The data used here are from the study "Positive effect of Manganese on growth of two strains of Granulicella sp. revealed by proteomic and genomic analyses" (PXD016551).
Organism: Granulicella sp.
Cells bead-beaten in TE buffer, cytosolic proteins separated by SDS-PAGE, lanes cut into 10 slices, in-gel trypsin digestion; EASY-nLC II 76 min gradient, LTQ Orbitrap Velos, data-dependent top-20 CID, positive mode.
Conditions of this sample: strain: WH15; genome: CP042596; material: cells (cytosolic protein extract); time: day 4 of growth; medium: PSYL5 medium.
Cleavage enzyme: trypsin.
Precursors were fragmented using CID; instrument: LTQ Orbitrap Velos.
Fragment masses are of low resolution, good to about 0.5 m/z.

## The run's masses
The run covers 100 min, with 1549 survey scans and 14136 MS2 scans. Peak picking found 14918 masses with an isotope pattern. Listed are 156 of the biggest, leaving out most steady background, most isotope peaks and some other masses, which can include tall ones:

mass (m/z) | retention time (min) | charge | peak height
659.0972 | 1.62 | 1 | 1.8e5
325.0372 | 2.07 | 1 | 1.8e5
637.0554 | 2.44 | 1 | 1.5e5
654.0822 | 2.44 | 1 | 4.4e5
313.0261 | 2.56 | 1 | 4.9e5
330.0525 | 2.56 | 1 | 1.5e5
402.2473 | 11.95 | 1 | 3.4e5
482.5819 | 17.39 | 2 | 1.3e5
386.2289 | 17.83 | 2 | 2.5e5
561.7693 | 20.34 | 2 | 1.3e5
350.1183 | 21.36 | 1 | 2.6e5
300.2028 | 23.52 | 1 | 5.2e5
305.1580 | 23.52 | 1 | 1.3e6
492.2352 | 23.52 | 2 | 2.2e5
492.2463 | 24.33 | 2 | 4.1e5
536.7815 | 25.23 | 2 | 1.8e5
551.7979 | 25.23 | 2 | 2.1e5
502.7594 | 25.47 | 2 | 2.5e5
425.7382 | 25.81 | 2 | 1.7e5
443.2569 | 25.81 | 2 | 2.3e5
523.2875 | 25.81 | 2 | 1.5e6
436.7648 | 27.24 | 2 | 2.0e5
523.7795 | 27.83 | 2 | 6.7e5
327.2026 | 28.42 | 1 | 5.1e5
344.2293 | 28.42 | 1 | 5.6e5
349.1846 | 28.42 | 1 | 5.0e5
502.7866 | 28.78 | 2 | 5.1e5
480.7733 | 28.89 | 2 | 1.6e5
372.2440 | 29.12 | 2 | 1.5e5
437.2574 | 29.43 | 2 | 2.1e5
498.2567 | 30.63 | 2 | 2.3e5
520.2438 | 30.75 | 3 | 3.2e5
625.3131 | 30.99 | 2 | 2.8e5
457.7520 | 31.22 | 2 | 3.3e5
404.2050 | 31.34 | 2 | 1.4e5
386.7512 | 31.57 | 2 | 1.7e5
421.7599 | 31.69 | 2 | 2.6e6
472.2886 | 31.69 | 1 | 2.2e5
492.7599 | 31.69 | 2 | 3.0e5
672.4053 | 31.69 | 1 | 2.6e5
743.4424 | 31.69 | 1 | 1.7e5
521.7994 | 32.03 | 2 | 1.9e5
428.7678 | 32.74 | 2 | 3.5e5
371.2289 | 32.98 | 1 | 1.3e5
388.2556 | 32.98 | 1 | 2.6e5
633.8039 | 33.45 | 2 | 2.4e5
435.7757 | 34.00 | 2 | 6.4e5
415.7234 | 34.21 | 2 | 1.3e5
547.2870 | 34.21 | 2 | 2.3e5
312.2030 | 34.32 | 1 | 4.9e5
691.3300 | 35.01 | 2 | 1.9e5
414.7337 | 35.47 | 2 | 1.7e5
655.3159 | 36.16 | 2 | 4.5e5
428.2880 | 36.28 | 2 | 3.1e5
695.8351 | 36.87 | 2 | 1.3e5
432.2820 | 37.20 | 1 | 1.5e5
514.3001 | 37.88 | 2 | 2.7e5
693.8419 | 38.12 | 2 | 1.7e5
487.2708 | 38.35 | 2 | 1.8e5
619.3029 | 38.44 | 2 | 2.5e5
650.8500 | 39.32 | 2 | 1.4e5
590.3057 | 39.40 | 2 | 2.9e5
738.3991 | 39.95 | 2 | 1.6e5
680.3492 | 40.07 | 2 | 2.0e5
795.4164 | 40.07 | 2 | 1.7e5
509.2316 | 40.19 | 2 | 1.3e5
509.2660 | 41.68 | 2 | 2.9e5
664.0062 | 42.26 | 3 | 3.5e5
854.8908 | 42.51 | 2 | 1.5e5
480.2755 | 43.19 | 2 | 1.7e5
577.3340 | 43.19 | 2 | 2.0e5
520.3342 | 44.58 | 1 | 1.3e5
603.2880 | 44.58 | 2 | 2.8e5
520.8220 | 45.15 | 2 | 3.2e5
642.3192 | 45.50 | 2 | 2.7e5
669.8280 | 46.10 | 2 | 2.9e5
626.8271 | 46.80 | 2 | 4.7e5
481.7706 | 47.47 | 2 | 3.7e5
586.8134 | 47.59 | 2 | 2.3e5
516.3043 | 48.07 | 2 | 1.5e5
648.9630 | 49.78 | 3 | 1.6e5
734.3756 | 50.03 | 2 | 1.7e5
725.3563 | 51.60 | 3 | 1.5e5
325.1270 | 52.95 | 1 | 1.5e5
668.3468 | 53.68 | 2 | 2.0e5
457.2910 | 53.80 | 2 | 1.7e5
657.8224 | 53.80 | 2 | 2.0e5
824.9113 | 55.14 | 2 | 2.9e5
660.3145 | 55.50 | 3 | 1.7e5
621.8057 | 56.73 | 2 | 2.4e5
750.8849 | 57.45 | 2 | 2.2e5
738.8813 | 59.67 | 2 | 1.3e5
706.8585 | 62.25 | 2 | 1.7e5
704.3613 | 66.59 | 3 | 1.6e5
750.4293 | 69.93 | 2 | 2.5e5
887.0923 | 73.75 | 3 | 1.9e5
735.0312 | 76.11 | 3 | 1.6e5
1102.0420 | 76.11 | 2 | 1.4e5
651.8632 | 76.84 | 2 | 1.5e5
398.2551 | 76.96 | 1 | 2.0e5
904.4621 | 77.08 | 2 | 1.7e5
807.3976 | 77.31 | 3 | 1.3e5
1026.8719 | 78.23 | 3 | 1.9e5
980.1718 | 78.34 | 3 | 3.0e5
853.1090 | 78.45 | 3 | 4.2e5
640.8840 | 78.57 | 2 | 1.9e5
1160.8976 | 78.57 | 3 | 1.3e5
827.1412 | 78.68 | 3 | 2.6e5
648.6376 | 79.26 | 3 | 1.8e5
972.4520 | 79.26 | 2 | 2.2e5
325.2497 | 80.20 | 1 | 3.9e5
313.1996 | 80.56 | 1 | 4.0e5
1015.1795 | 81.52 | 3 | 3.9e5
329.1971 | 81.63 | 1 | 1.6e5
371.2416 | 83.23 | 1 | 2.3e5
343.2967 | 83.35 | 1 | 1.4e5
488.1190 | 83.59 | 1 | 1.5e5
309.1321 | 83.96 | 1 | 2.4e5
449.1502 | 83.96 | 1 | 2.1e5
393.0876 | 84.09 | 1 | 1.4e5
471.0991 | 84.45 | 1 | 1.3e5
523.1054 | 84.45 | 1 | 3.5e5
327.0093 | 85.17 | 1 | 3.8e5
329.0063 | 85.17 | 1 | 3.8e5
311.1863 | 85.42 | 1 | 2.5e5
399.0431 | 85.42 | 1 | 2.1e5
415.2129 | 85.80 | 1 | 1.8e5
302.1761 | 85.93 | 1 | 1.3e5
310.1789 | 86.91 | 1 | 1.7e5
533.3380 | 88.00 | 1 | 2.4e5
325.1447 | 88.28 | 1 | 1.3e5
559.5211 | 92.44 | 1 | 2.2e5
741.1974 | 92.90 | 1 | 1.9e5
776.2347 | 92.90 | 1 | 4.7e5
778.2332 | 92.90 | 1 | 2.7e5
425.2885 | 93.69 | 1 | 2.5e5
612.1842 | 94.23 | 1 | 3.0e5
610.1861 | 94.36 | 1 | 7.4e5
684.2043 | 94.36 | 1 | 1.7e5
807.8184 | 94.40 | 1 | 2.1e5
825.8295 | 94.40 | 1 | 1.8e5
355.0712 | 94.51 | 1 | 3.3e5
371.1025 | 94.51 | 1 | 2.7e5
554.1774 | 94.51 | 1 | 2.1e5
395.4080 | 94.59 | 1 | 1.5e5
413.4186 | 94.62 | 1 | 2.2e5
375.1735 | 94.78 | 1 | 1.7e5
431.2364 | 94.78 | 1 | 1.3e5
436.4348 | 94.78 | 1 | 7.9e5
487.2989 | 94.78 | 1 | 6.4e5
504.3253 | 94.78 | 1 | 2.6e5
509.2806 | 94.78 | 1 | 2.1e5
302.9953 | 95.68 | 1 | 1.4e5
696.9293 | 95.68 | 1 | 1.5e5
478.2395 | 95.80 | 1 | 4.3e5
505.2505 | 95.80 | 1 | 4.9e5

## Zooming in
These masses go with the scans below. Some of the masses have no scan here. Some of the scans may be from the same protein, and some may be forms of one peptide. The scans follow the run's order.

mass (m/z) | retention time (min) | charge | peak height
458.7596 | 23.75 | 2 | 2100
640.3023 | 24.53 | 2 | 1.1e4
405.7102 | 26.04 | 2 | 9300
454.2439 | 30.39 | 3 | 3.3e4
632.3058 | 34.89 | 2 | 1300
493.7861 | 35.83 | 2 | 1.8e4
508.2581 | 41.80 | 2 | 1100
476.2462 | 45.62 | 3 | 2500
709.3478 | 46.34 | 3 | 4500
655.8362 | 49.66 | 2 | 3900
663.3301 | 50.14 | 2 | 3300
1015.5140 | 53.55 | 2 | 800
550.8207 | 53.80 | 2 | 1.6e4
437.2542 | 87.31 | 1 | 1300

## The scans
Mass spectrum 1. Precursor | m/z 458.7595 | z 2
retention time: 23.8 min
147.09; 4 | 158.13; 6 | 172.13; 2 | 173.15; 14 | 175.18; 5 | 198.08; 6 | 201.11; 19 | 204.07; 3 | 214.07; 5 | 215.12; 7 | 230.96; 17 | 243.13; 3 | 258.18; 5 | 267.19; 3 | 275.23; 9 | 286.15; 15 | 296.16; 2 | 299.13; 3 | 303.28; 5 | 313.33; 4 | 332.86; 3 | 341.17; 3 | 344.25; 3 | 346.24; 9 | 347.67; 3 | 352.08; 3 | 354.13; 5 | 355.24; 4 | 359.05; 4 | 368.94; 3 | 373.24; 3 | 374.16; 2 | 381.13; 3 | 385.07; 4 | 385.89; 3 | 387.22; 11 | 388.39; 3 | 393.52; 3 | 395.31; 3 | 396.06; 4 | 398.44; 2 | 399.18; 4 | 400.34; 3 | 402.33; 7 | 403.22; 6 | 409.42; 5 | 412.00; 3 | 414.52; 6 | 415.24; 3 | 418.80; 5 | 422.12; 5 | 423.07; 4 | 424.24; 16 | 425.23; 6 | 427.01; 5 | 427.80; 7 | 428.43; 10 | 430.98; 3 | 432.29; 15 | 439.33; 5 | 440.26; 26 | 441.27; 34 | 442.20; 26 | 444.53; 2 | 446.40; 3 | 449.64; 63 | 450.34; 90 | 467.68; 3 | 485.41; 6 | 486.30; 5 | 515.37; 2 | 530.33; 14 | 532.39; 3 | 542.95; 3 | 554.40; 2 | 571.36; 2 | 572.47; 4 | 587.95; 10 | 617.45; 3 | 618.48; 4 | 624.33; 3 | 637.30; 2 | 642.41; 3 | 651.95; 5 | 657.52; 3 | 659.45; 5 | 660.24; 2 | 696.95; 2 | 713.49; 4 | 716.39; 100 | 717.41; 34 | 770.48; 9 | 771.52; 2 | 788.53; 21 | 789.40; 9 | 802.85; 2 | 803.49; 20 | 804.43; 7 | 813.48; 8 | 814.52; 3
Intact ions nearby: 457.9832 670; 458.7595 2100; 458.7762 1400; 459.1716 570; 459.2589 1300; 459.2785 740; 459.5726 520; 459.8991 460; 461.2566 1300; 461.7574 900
Fragment annotation: 147.09 y1, 204.07 y2, 275.23 y3, 346.24 y4, 530.33 y6, 659.45 y7, 716.39 y8, 803.49 y9, 201.11 b2, 387.22 b4, 571.36 b6, 713.49 b8, 770.48 b9, 440.26 b5-H2O, 624.33 b7-H2O, 173.15 a2, 449.64 parent-H2O^2+, 388.39 b4 13C, 717.41 y8 13C, 771.52 b9 13C, 804.43 y9 13C
Candidates:
1) ISGEALAAGK (confidence 99%)
Protein: Uridylate kinase (pyrH, A0A7W7ZAR7, Granulicella aggregans)

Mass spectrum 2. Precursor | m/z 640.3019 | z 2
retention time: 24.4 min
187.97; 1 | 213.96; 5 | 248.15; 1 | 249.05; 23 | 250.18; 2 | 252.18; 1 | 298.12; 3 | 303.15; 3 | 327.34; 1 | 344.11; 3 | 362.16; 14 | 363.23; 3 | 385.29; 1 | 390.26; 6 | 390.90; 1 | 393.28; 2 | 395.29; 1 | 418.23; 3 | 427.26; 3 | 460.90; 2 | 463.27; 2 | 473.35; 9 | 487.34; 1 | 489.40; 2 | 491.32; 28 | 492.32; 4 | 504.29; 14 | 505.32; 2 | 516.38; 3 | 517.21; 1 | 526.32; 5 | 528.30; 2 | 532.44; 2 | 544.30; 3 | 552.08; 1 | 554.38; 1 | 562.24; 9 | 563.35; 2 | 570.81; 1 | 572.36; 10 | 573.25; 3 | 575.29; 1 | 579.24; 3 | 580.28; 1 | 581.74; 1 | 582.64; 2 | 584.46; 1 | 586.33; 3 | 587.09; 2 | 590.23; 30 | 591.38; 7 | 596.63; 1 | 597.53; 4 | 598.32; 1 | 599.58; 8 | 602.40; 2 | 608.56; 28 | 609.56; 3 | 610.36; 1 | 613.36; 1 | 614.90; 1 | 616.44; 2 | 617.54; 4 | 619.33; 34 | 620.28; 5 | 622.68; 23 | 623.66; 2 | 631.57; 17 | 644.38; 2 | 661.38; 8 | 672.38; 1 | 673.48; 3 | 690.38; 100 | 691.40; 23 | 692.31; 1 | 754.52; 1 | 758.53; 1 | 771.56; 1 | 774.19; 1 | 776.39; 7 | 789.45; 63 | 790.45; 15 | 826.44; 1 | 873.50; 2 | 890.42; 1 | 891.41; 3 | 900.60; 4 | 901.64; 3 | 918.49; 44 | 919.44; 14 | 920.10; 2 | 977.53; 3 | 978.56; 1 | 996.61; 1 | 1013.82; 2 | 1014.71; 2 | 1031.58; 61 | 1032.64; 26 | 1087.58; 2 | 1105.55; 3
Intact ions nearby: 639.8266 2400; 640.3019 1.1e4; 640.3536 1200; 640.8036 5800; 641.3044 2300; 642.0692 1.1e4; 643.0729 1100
Fragment annotation: -
Candidates: no reliable match

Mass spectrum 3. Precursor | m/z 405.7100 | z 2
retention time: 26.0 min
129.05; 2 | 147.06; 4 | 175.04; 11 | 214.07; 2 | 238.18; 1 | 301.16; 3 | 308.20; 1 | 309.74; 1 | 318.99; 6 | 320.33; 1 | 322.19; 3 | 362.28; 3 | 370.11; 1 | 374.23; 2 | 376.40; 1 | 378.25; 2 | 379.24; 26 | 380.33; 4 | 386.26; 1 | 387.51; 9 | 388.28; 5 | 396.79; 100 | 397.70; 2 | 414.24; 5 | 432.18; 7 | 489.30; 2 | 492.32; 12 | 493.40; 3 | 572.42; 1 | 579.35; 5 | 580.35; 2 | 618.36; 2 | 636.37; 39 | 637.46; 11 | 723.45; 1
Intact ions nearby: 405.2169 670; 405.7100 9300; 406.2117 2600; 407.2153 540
Fragment annotation: 322.19 y2, 379.24 y3, 492.32 y4, 579.35 y5, 636.37 y6, 432.18 b5, 301.16 b4-H2O, 414.24 b5-H2O, 147.06 a2, 175.04 b2 or y1, 396.79 parent-H2O^2+, 380.33 y3 13C, 493.40 y4 13C, 580.35 y5 13C, 637.46 y6 13C
Candidates:
1) SSGSLGFR (confidence 99%)
Protein: Small ribosomal subunit protein uS11 (rpsK, A0A7W7ZA40, Granulicella aggregans)

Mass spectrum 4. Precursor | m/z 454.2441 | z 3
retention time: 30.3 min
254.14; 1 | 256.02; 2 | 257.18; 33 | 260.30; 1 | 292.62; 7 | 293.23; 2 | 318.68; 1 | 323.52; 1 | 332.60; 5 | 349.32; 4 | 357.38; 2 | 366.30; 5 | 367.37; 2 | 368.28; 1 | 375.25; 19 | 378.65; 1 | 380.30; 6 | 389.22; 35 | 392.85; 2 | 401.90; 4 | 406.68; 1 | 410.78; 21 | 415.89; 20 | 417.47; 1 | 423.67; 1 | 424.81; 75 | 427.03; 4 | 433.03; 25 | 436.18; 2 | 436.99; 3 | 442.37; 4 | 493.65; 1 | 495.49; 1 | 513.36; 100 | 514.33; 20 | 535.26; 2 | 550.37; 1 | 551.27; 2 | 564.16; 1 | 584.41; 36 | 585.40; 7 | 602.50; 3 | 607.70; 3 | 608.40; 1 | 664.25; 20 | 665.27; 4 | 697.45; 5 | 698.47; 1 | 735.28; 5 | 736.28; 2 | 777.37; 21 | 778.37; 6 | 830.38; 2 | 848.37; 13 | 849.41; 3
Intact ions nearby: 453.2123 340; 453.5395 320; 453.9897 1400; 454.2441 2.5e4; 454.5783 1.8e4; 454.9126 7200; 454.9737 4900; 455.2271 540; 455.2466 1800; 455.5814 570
Fragment annotation: -
Candidates: no reliable match

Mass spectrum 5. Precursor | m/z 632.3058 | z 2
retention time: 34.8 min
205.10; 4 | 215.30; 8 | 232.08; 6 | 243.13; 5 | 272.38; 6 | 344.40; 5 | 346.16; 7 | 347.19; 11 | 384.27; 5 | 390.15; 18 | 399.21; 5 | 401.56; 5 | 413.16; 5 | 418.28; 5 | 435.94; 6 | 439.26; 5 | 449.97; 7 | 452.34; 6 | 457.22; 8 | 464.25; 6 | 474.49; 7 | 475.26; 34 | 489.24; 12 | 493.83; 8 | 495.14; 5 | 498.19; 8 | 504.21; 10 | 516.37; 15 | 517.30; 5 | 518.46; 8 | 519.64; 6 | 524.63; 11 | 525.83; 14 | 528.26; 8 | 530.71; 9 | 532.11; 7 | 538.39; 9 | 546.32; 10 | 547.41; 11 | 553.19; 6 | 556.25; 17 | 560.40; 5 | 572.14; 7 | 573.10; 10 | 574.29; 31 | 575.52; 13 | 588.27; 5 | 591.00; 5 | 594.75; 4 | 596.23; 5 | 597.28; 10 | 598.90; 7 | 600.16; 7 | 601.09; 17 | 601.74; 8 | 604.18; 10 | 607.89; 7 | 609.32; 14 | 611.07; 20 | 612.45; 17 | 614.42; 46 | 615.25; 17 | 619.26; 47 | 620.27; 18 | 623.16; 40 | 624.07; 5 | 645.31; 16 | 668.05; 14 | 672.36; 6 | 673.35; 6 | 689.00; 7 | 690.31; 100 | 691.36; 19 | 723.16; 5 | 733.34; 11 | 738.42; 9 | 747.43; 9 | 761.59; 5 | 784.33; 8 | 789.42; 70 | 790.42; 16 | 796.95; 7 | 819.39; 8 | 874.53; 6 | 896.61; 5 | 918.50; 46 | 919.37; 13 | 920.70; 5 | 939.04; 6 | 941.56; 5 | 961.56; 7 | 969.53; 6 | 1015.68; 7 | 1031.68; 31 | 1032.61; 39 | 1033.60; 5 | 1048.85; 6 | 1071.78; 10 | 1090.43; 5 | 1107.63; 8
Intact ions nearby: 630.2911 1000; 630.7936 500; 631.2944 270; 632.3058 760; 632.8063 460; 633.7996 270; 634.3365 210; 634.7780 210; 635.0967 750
Fragment annotation: -
Candidates: not identified

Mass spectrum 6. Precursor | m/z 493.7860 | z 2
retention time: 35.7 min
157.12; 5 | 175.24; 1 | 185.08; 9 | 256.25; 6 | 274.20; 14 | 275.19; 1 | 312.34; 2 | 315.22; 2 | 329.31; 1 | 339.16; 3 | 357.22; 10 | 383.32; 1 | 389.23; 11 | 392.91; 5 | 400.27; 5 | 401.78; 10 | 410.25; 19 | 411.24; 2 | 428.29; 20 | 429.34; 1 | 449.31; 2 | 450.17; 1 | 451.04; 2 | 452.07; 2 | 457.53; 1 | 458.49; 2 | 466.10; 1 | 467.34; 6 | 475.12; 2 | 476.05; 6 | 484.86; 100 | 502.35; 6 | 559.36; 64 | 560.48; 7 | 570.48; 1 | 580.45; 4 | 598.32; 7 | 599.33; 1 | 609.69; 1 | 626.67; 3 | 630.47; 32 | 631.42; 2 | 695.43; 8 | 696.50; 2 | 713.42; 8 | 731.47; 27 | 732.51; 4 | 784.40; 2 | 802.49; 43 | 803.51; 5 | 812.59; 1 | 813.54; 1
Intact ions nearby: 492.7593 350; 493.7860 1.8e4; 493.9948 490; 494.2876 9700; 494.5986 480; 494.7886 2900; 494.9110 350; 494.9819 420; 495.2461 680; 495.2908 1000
Fragment annotation: 274.20 y2, 389.23 y3, 502.35 y4, 559.36 y5, 630.47 y6, 731.47 y7, 802.49 y8, 401.78 y8^2+, 458.49 y9^2+, 185.08 b2, 357.22 b4, 428.29 b5, 598.32 b7, 713.42 b8, 339.16 b4-H2O, 410.25 b5-H2O, 467.34 b6-H2O, 580.45 b7-H2O, 695.43 b8-H2O, 400.27 a5, 484.86 parent-H2O^2+, 411.24 b5-H2O 13C, 429.34 b5 13C, 560.48 y5 13C, 599.33 b7 13C, 631.42 y6 13C, 696.50 b8-H2O 13C, 732.51 y7 13C, 803.51 y8 13C
Candidates:
1) ALATAGIDVR (confidence 99%)
Protein: Small ribosomal subunit protein uS11 (rpsK, A0A7W7ZA40, Granulicella aggregans)

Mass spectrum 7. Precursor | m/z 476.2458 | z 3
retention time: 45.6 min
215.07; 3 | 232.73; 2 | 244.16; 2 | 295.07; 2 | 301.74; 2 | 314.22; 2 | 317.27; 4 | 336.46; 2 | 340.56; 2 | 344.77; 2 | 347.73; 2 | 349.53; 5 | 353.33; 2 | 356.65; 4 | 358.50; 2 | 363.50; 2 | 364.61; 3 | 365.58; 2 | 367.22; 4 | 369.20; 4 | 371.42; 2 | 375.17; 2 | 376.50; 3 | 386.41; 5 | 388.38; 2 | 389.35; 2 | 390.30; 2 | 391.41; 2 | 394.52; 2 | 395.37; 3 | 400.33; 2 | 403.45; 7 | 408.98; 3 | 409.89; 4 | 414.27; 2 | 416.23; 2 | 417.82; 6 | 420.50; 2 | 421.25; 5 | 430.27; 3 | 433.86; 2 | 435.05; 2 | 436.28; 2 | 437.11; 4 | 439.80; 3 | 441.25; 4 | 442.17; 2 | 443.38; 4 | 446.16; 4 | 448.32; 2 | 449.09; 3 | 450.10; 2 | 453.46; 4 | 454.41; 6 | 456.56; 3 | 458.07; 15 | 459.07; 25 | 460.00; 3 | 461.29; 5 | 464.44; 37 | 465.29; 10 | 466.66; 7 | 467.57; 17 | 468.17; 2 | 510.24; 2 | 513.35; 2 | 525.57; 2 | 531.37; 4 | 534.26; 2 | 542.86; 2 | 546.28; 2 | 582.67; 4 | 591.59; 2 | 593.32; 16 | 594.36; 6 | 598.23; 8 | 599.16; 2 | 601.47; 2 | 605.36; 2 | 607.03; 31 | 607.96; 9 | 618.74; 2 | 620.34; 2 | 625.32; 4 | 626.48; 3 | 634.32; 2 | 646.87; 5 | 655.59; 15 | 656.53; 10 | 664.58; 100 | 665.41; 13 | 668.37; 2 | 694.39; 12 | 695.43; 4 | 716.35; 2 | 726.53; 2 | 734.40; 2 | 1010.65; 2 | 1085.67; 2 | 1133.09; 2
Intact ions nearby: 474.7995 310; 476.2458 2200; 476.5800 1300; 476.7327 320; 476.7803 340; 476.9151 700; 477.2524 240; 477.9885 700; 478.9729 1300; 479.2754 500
Fragment annotation: -
Candidates: not identified

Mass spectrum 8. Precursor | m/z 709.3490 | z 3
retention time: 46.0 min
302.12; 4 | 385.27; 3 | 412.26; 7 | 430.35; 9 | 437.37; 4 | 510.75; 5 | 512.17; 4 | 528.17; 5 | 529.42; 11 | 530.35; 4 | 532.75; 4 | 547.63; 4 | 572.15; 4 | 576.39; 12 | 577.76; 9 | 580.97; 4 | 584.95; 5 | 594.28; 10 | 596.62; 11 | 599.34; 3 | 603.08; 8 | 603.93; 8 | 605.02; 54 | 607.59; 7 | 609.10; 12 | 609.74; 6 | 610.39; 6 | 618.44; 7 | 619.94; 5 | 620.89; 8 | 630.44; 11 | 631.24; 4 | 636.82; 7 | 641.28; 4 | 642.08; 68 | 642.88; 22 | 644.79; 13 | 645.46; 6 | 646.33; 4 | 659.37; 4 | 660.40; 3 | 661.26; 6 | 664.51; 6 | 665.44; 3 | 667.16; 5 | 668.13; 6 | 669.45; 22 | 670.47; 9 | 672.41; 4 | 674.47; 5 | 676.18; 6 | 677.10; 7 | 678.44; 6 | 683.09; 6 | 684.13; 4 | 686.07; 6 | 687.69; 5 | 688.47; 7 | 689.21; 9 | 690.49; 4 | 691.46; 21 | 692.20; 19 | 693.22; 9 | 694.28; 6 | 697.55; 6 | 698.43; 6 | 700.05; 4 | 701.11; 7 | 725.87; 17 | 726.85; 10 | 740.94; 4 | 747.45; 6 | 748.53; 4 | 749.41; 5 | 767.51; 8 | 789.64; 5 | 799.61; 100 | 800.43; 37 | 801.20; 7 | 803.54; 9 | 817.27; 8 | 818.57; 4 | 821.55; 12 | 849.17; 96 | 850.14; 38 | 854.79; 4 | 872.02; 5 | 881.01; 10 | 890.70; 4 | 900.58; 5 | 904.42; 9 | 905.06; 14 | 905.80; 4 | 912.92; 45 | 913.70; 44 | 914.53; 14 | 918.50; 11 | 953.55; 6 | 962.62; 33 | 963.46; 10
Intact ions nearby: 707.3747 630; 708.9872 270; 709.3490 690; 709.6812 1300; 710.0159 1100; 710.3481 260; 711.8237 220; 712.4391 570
Fragment annotation: 747.45 y6, 576.39 y10^2+, 605.02 y11^2+, 669.45 y12^2+, 725.87 y13^2+, 799.61 y14^2+, 849.17 y15^2+, 912.92 y16^2+, 609.10 y16^3+, 962.62 y17^2+, 642.08 y17^3+, 302.12 b3, 430.35 b4, 529.42 b5, 918.50 b8, 803.54 b15-H2O^2+, 530.35 b5 13C, 748.53 y6 13C
Candidates:
1) SDVQVM[+15.9949]IEGPGHIPM[+15.9949]DQIK (confidence 98%)
Protein: Phosphomethylpyrimidine synthase (thiC, A0A7W7ZA68, Granulicella aggregans)

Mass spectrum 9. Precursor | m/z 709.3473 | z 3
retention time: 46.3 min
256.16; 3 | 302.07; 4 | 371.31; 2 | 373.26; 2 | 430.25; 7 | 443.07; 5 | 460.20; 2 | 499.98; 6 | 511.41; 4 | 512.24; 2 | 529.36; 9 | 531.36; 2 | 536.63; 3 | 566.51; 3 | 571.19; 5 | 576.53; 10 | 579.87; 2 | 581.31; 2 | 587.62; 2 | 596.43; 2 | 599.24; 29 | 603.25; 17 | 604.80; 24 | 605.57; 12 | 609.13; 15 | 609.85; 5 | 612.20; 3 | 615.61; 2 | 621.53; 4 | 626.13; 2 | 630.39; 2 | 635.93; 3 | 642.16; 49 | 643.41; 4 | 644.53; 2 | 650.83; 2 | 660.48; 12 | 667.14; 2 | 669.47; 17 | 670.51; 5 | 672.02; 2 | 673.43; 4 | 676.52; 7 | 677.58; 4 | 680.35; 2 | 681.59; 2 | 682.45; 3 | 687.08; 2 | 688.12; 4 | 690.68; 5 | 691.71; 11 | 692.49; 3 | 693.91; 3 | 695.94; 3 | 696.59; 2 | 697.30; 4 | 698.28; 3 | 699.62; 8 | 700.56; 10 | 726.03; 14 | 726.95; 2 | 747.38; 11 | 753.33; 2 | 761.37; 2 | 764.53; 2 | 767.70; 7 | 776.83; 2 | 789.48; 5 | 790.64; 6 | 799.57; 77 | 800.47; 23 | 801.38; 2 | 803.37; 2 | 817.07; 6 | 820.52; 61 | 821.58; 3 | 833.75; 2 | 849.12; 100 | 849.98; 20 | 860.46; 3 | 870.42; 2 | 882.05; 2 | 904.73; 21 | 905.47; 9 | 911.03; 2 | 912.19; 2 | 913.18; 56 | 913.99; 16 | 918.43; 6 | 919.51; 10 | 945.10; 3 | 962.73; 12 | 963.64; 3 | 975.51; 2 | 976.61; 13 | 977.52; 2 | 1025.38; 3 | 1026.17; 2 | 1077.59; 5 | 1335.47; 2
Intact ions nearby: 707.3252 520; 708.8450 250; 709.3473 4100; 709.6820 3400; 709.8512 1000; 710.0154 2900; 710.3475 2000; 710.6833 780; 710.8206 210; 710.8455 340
Same precursor as scan 8 and at about the same time. The peaks in common include that scan's y12^2+, y13^2+, y14^2+, y15^2+, y16^2+, y16^3+, y17^2+ and y17^3+.
Fragment annotation: 747.38 y6, 860.46 y7, 576.53 y10^2+, 604.80 y11^2+, 669.47 y12^2+, 726.03 y13^2+, 799.57 y14^2+, 849.12 y15^2+, 913.18 y16^2+, 609.13 y16^3+, 962.73 y17^2+, 642.16 y17^3+, 302.07 b3, 430.25 b4, 529.36 b5, 789.48 b7, 918.43 b8, 975.51 b9, 660.48 y12-H2O^2+
Candidates:
1) SDVQVM[+15.9949]IEGPGHIPM[+15.9949]DQIK (confidence 99%)
Protein: Phosphomethylpyrimidine synthase (thiC, A0A7W7ZA68, Granulicella aggregans)

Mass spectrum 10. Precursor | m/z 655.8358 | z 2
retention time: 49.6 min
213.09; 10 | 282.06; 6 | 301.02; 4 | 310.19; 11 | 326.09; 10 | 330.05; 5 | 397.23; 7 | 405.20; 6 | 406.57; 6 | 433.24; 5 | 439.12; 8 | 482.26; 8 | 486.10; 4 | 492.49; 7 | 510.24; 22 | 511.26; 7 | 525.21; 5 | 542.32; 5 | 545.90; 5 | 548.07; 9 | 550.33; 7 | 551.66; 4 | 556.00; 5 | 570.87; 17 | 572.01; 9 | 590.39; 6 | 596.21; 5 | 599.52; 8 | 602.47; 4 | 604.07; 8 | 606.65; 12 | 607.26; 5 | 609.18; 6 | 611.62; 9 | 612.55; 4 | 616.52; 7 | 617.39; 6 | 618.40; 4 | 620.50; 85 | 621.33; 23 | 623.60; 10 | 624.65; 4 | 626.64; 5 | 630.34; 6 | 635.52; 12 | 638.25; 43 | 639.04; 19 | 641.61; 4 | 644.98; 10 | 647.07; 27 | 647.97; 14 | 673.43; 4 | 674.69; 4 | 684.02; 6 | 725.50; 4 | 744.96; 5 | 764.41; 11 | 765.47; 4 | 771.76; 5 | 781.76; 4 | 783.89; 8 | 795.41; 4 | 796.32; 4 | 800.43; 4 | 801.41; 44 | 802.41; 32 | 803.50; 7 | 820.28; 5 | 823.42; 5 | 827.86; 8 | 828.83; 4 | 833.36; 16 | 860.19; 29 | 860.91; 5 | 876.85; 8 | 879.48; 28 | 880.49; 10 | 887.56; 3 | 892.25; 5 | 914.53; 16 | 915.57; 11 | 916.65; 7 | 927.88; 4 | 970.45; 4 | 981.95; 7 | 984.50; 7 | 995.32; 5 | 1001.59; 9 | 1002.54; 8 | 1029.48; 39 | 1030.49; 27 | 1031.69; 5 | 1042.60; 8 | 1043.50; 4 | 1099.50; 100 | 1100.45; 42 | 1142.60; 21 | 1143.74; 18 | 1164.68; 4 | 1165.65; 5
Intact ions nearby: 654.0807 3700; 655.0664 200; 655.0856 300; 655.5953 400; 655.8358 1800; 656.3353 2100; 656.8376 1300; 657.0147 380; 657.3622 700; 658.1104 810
Fragment annotation: 310.19 y2, 439.12 y3, 638.25 y5, 801.41 y6, 914.53 y7, 1029.48 y8, 1142.60 y9, 620.50 y10^2+, 397.23 b4, 673.43 b6, 1001.59 b9, 1164.68 b10, 984.50 b9-NH3, 482.26 a5, 510.24 y4 or b5, 647.07 parent-H2O^2+, 915.57 y7 13C, 1030.49 y8 13C, 1143.74 y9 13C
Candidates:
1) APLDLYQAEYK (confidence 99%)
Protein: Chaperone protein HtpG (htpG, A0A4Q0T0V5, Granulicella sibirica)

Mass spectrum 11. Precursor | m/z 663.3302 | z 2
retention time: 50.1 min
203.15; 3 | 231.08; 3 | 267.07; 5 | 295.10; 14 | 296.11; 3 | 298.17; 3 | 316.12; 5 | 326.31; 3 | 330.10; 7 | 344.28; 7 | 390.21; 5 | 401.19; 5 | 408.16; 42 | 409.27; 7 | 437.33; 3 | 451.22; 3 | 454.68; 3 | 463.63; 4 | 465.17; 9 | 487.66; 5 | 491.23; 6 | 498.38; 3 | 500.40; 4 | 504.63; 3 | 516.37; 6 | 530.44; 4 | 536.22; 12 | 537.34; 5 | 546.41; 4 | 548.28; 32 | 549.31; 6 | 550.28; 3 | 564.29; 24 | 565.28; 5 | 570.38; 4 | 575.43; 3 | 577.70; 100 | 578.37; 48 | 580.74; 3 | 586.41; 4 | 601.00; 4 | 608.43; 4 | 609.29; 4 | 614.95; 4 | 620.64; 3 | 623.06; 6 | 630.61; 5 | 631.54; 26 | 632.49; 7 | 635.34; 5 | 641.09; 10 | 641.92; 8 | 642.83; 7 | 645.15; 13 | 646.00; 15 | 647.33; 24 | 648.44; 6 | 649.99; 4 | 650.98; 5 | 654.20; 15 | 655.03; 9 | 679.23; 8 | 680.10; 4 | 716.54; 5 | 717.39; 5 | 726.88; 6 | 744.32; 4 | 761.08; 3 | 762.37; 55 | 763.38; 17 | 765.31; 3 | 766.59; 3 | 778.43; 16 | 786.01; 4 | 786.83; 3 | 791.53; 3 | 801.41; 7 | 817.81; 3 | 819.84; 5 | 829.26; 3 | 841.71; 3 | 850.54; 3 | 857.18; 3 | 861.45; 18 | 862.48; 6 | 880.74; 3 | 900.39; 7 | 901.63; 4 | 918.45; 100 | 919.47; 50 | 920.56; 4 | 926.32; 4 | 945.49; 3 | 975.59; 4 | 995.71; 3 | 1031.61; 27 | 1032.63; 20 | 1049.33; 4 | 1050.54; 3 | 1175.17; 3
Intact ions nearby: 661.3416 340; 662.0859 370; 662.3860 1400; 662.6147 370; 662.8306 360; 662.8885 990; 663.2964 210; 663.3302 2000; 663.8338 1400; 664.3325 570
Fragment annotation: 491.23 y5, 548.28 y6, 647.33 y7, 762.37 y8, 861.45 y9, 918.45 y10, 1031.61 y11, 295.10 b2, 408.16 b3, 465.17 b4, 564.29 b5, 679.23 b6, 778.43 b7, 316.12 y3-NH3, 744.32 y8-H2O, 267.07 a2, 536.22 a5, 654.20 parent-H2O^2+, 409.27 b3 13C, 549.31 y6 13C, 565.28 b5 13C, 648.44 y7 13C, 680.10 b6 13C, 763.38 y8 13C, 862.48 y9 13C, 919.47 y10 13C, 1032.63 y11 13C
Candidates:
1) M[+15.9949]FLGVDVGTGGTR (confidence 99%)
Protein: Xylulose kinase (xylB, A0A4Q0T101, Granulicella sibirica)

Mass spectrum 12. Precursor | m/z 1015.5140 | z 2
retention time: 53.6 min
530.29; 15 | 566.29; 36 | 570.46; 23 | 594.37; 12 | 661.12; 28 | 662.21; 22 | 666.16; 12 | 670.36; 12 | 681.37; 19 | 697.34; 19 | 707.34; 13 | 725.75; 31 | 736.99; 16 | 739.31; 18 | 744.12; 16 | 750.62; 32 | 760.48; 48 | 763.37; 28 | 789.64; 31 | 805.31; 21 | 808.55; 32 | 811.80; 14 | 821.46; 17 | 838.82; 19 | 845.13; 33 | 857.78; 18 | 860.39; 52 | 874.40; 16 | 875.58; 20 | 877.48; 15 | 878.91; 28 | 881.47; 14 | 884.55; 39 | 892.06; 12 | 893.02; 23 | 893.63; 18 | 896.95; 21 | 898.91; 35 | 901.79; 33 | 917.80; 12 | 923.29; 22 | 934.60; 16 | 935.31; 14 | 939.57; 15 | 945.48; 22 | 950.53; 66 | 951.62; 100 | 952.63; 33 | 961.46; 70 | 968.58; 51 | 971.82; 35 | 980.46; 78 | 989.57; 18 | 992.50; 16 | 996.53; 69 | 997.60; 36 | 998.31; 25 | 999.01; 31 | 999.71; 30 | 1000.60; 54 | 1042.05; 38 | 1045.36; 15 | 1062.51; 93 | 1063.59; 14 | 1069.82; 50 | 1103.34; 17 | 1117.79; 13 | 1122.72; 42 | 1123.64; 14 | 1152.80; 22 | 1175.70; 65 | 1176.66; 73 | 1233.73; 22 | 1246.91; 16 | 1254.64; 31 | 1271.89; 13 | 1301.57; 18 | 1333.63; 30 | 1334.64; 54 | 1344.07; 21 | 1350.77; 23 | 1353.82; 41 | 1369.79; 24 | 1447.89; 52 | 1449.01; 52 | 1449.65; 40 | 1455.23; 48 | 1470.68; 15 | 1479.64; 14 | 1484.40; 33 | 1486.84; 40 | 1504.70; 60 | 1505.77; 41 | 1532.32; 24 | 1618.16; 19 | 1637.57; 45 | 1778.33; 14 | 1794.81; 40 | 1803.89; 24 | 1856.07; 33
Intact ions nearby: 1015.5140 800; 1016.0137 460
Fragment annotation: -
Candidates: no confident match

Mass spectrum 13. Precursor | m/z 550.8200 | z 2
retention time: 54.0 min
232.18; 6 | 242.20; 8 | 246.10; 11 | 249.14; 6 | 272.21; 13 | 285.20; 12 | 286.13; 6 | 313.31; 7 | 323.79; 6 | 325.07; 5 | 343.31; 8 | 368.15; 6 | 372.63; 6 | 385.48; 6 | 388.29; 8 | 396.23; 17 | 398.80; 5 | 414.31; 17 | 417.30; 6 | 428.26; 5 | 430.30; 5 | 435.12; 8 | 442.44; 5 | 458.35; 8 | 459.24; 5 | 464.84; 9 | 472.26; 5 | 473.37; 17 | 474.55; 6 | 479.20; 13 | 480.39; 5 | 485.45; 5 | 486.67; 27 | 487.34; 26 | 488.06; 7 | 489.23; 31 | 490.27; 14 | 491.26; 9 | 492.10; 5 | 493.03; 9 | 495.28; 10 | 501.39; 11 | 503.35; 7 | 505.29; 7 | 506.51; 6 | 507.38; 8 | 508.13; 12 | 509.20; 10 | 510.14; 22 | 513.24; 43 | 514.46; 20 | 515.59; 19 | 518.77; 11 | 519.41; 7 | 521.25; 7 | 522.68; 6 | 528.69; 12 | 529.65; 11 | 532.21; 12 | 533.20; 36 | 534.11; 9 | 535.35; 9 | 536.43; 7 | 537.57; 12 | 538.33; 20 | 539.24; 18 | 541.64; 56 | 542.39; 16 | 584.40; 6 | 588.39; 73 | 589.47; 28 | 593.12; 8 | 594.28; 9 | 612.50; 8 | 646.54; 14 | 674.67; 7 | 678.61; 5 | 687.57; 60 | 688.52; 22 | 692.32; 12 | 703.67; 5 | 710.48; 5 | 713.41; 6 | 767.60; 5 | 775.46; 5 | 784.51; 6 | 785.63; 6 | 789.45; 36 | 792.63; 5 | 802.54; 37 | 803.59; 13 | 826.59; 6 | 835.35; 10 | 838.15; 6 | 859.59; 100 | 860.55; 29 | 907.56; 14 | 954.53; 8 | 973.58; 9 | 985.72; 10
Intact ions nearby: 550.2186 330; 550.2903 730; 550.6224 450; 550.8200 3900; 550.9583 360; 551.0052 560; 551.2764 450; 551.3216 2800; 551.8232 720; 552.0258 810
Fragment annotation: 246.10 y2, 388.29 y4, 489.23 y5, 588.39 y6, 687.57 y7, 802.54 y8, 859.59 y9, 242.20 b3, 414.31 b5, 513.24 b6, 612.50 b7, 713.41 b8, 396.23 b5-H2O, 495.28 b6-H2O, 541.64 parent-H2O^2+, 589.47 y6 13C, 688.52 y7 13C, 803.59 y8 13C, 860.55 y9 13C
Candidates:
1) AGLGDVVTAAVK (confidence 99%)
Protein: Large ribosomal subunit protein uL14 (rplN, A0A7W7ZA48, Granulicella aggregans)

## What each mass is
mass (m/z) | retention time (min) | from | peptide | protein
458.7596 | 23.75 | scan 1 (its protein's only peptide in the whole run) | ISGEALAAGK | pyrH (rests on one peptide)
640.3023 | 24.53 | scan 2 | not assigned | -
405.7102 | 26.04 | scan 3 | SSGSLGFR | rpsK
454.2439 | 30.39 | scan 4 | not assigned | -
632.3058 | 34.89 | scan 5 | not assigned | -
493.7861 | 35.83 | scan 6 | ALATAGIDVR | rpsK
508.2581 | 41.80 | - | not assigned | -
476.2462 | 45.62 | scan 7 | not assigned | -
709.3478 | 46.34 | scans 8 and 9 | SDVQVM[+15.9949]IEGPGHIPM[+15.9949]DQIK | thiC
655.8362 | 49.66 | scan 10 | APLDLYQAEYK | htpG
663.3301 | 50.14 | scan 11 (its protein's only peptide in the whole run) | M[+15.9949]FLGVDVGTGGTR | xylB (rests on one peptide)
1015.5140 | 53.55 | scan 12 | not assigned | -
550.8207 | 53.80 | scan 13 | AGLGDVVTAAVK | rplN
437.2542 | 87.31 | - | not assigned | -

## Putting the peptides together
- Scans 3 and 6: 2 peptides of Small ribosomal subunit protein uS11 (rpsK, A0A7W7ZA40, Granulicella aggregans). These scans cover residues 58-65 and 111-120 of its 141 residues.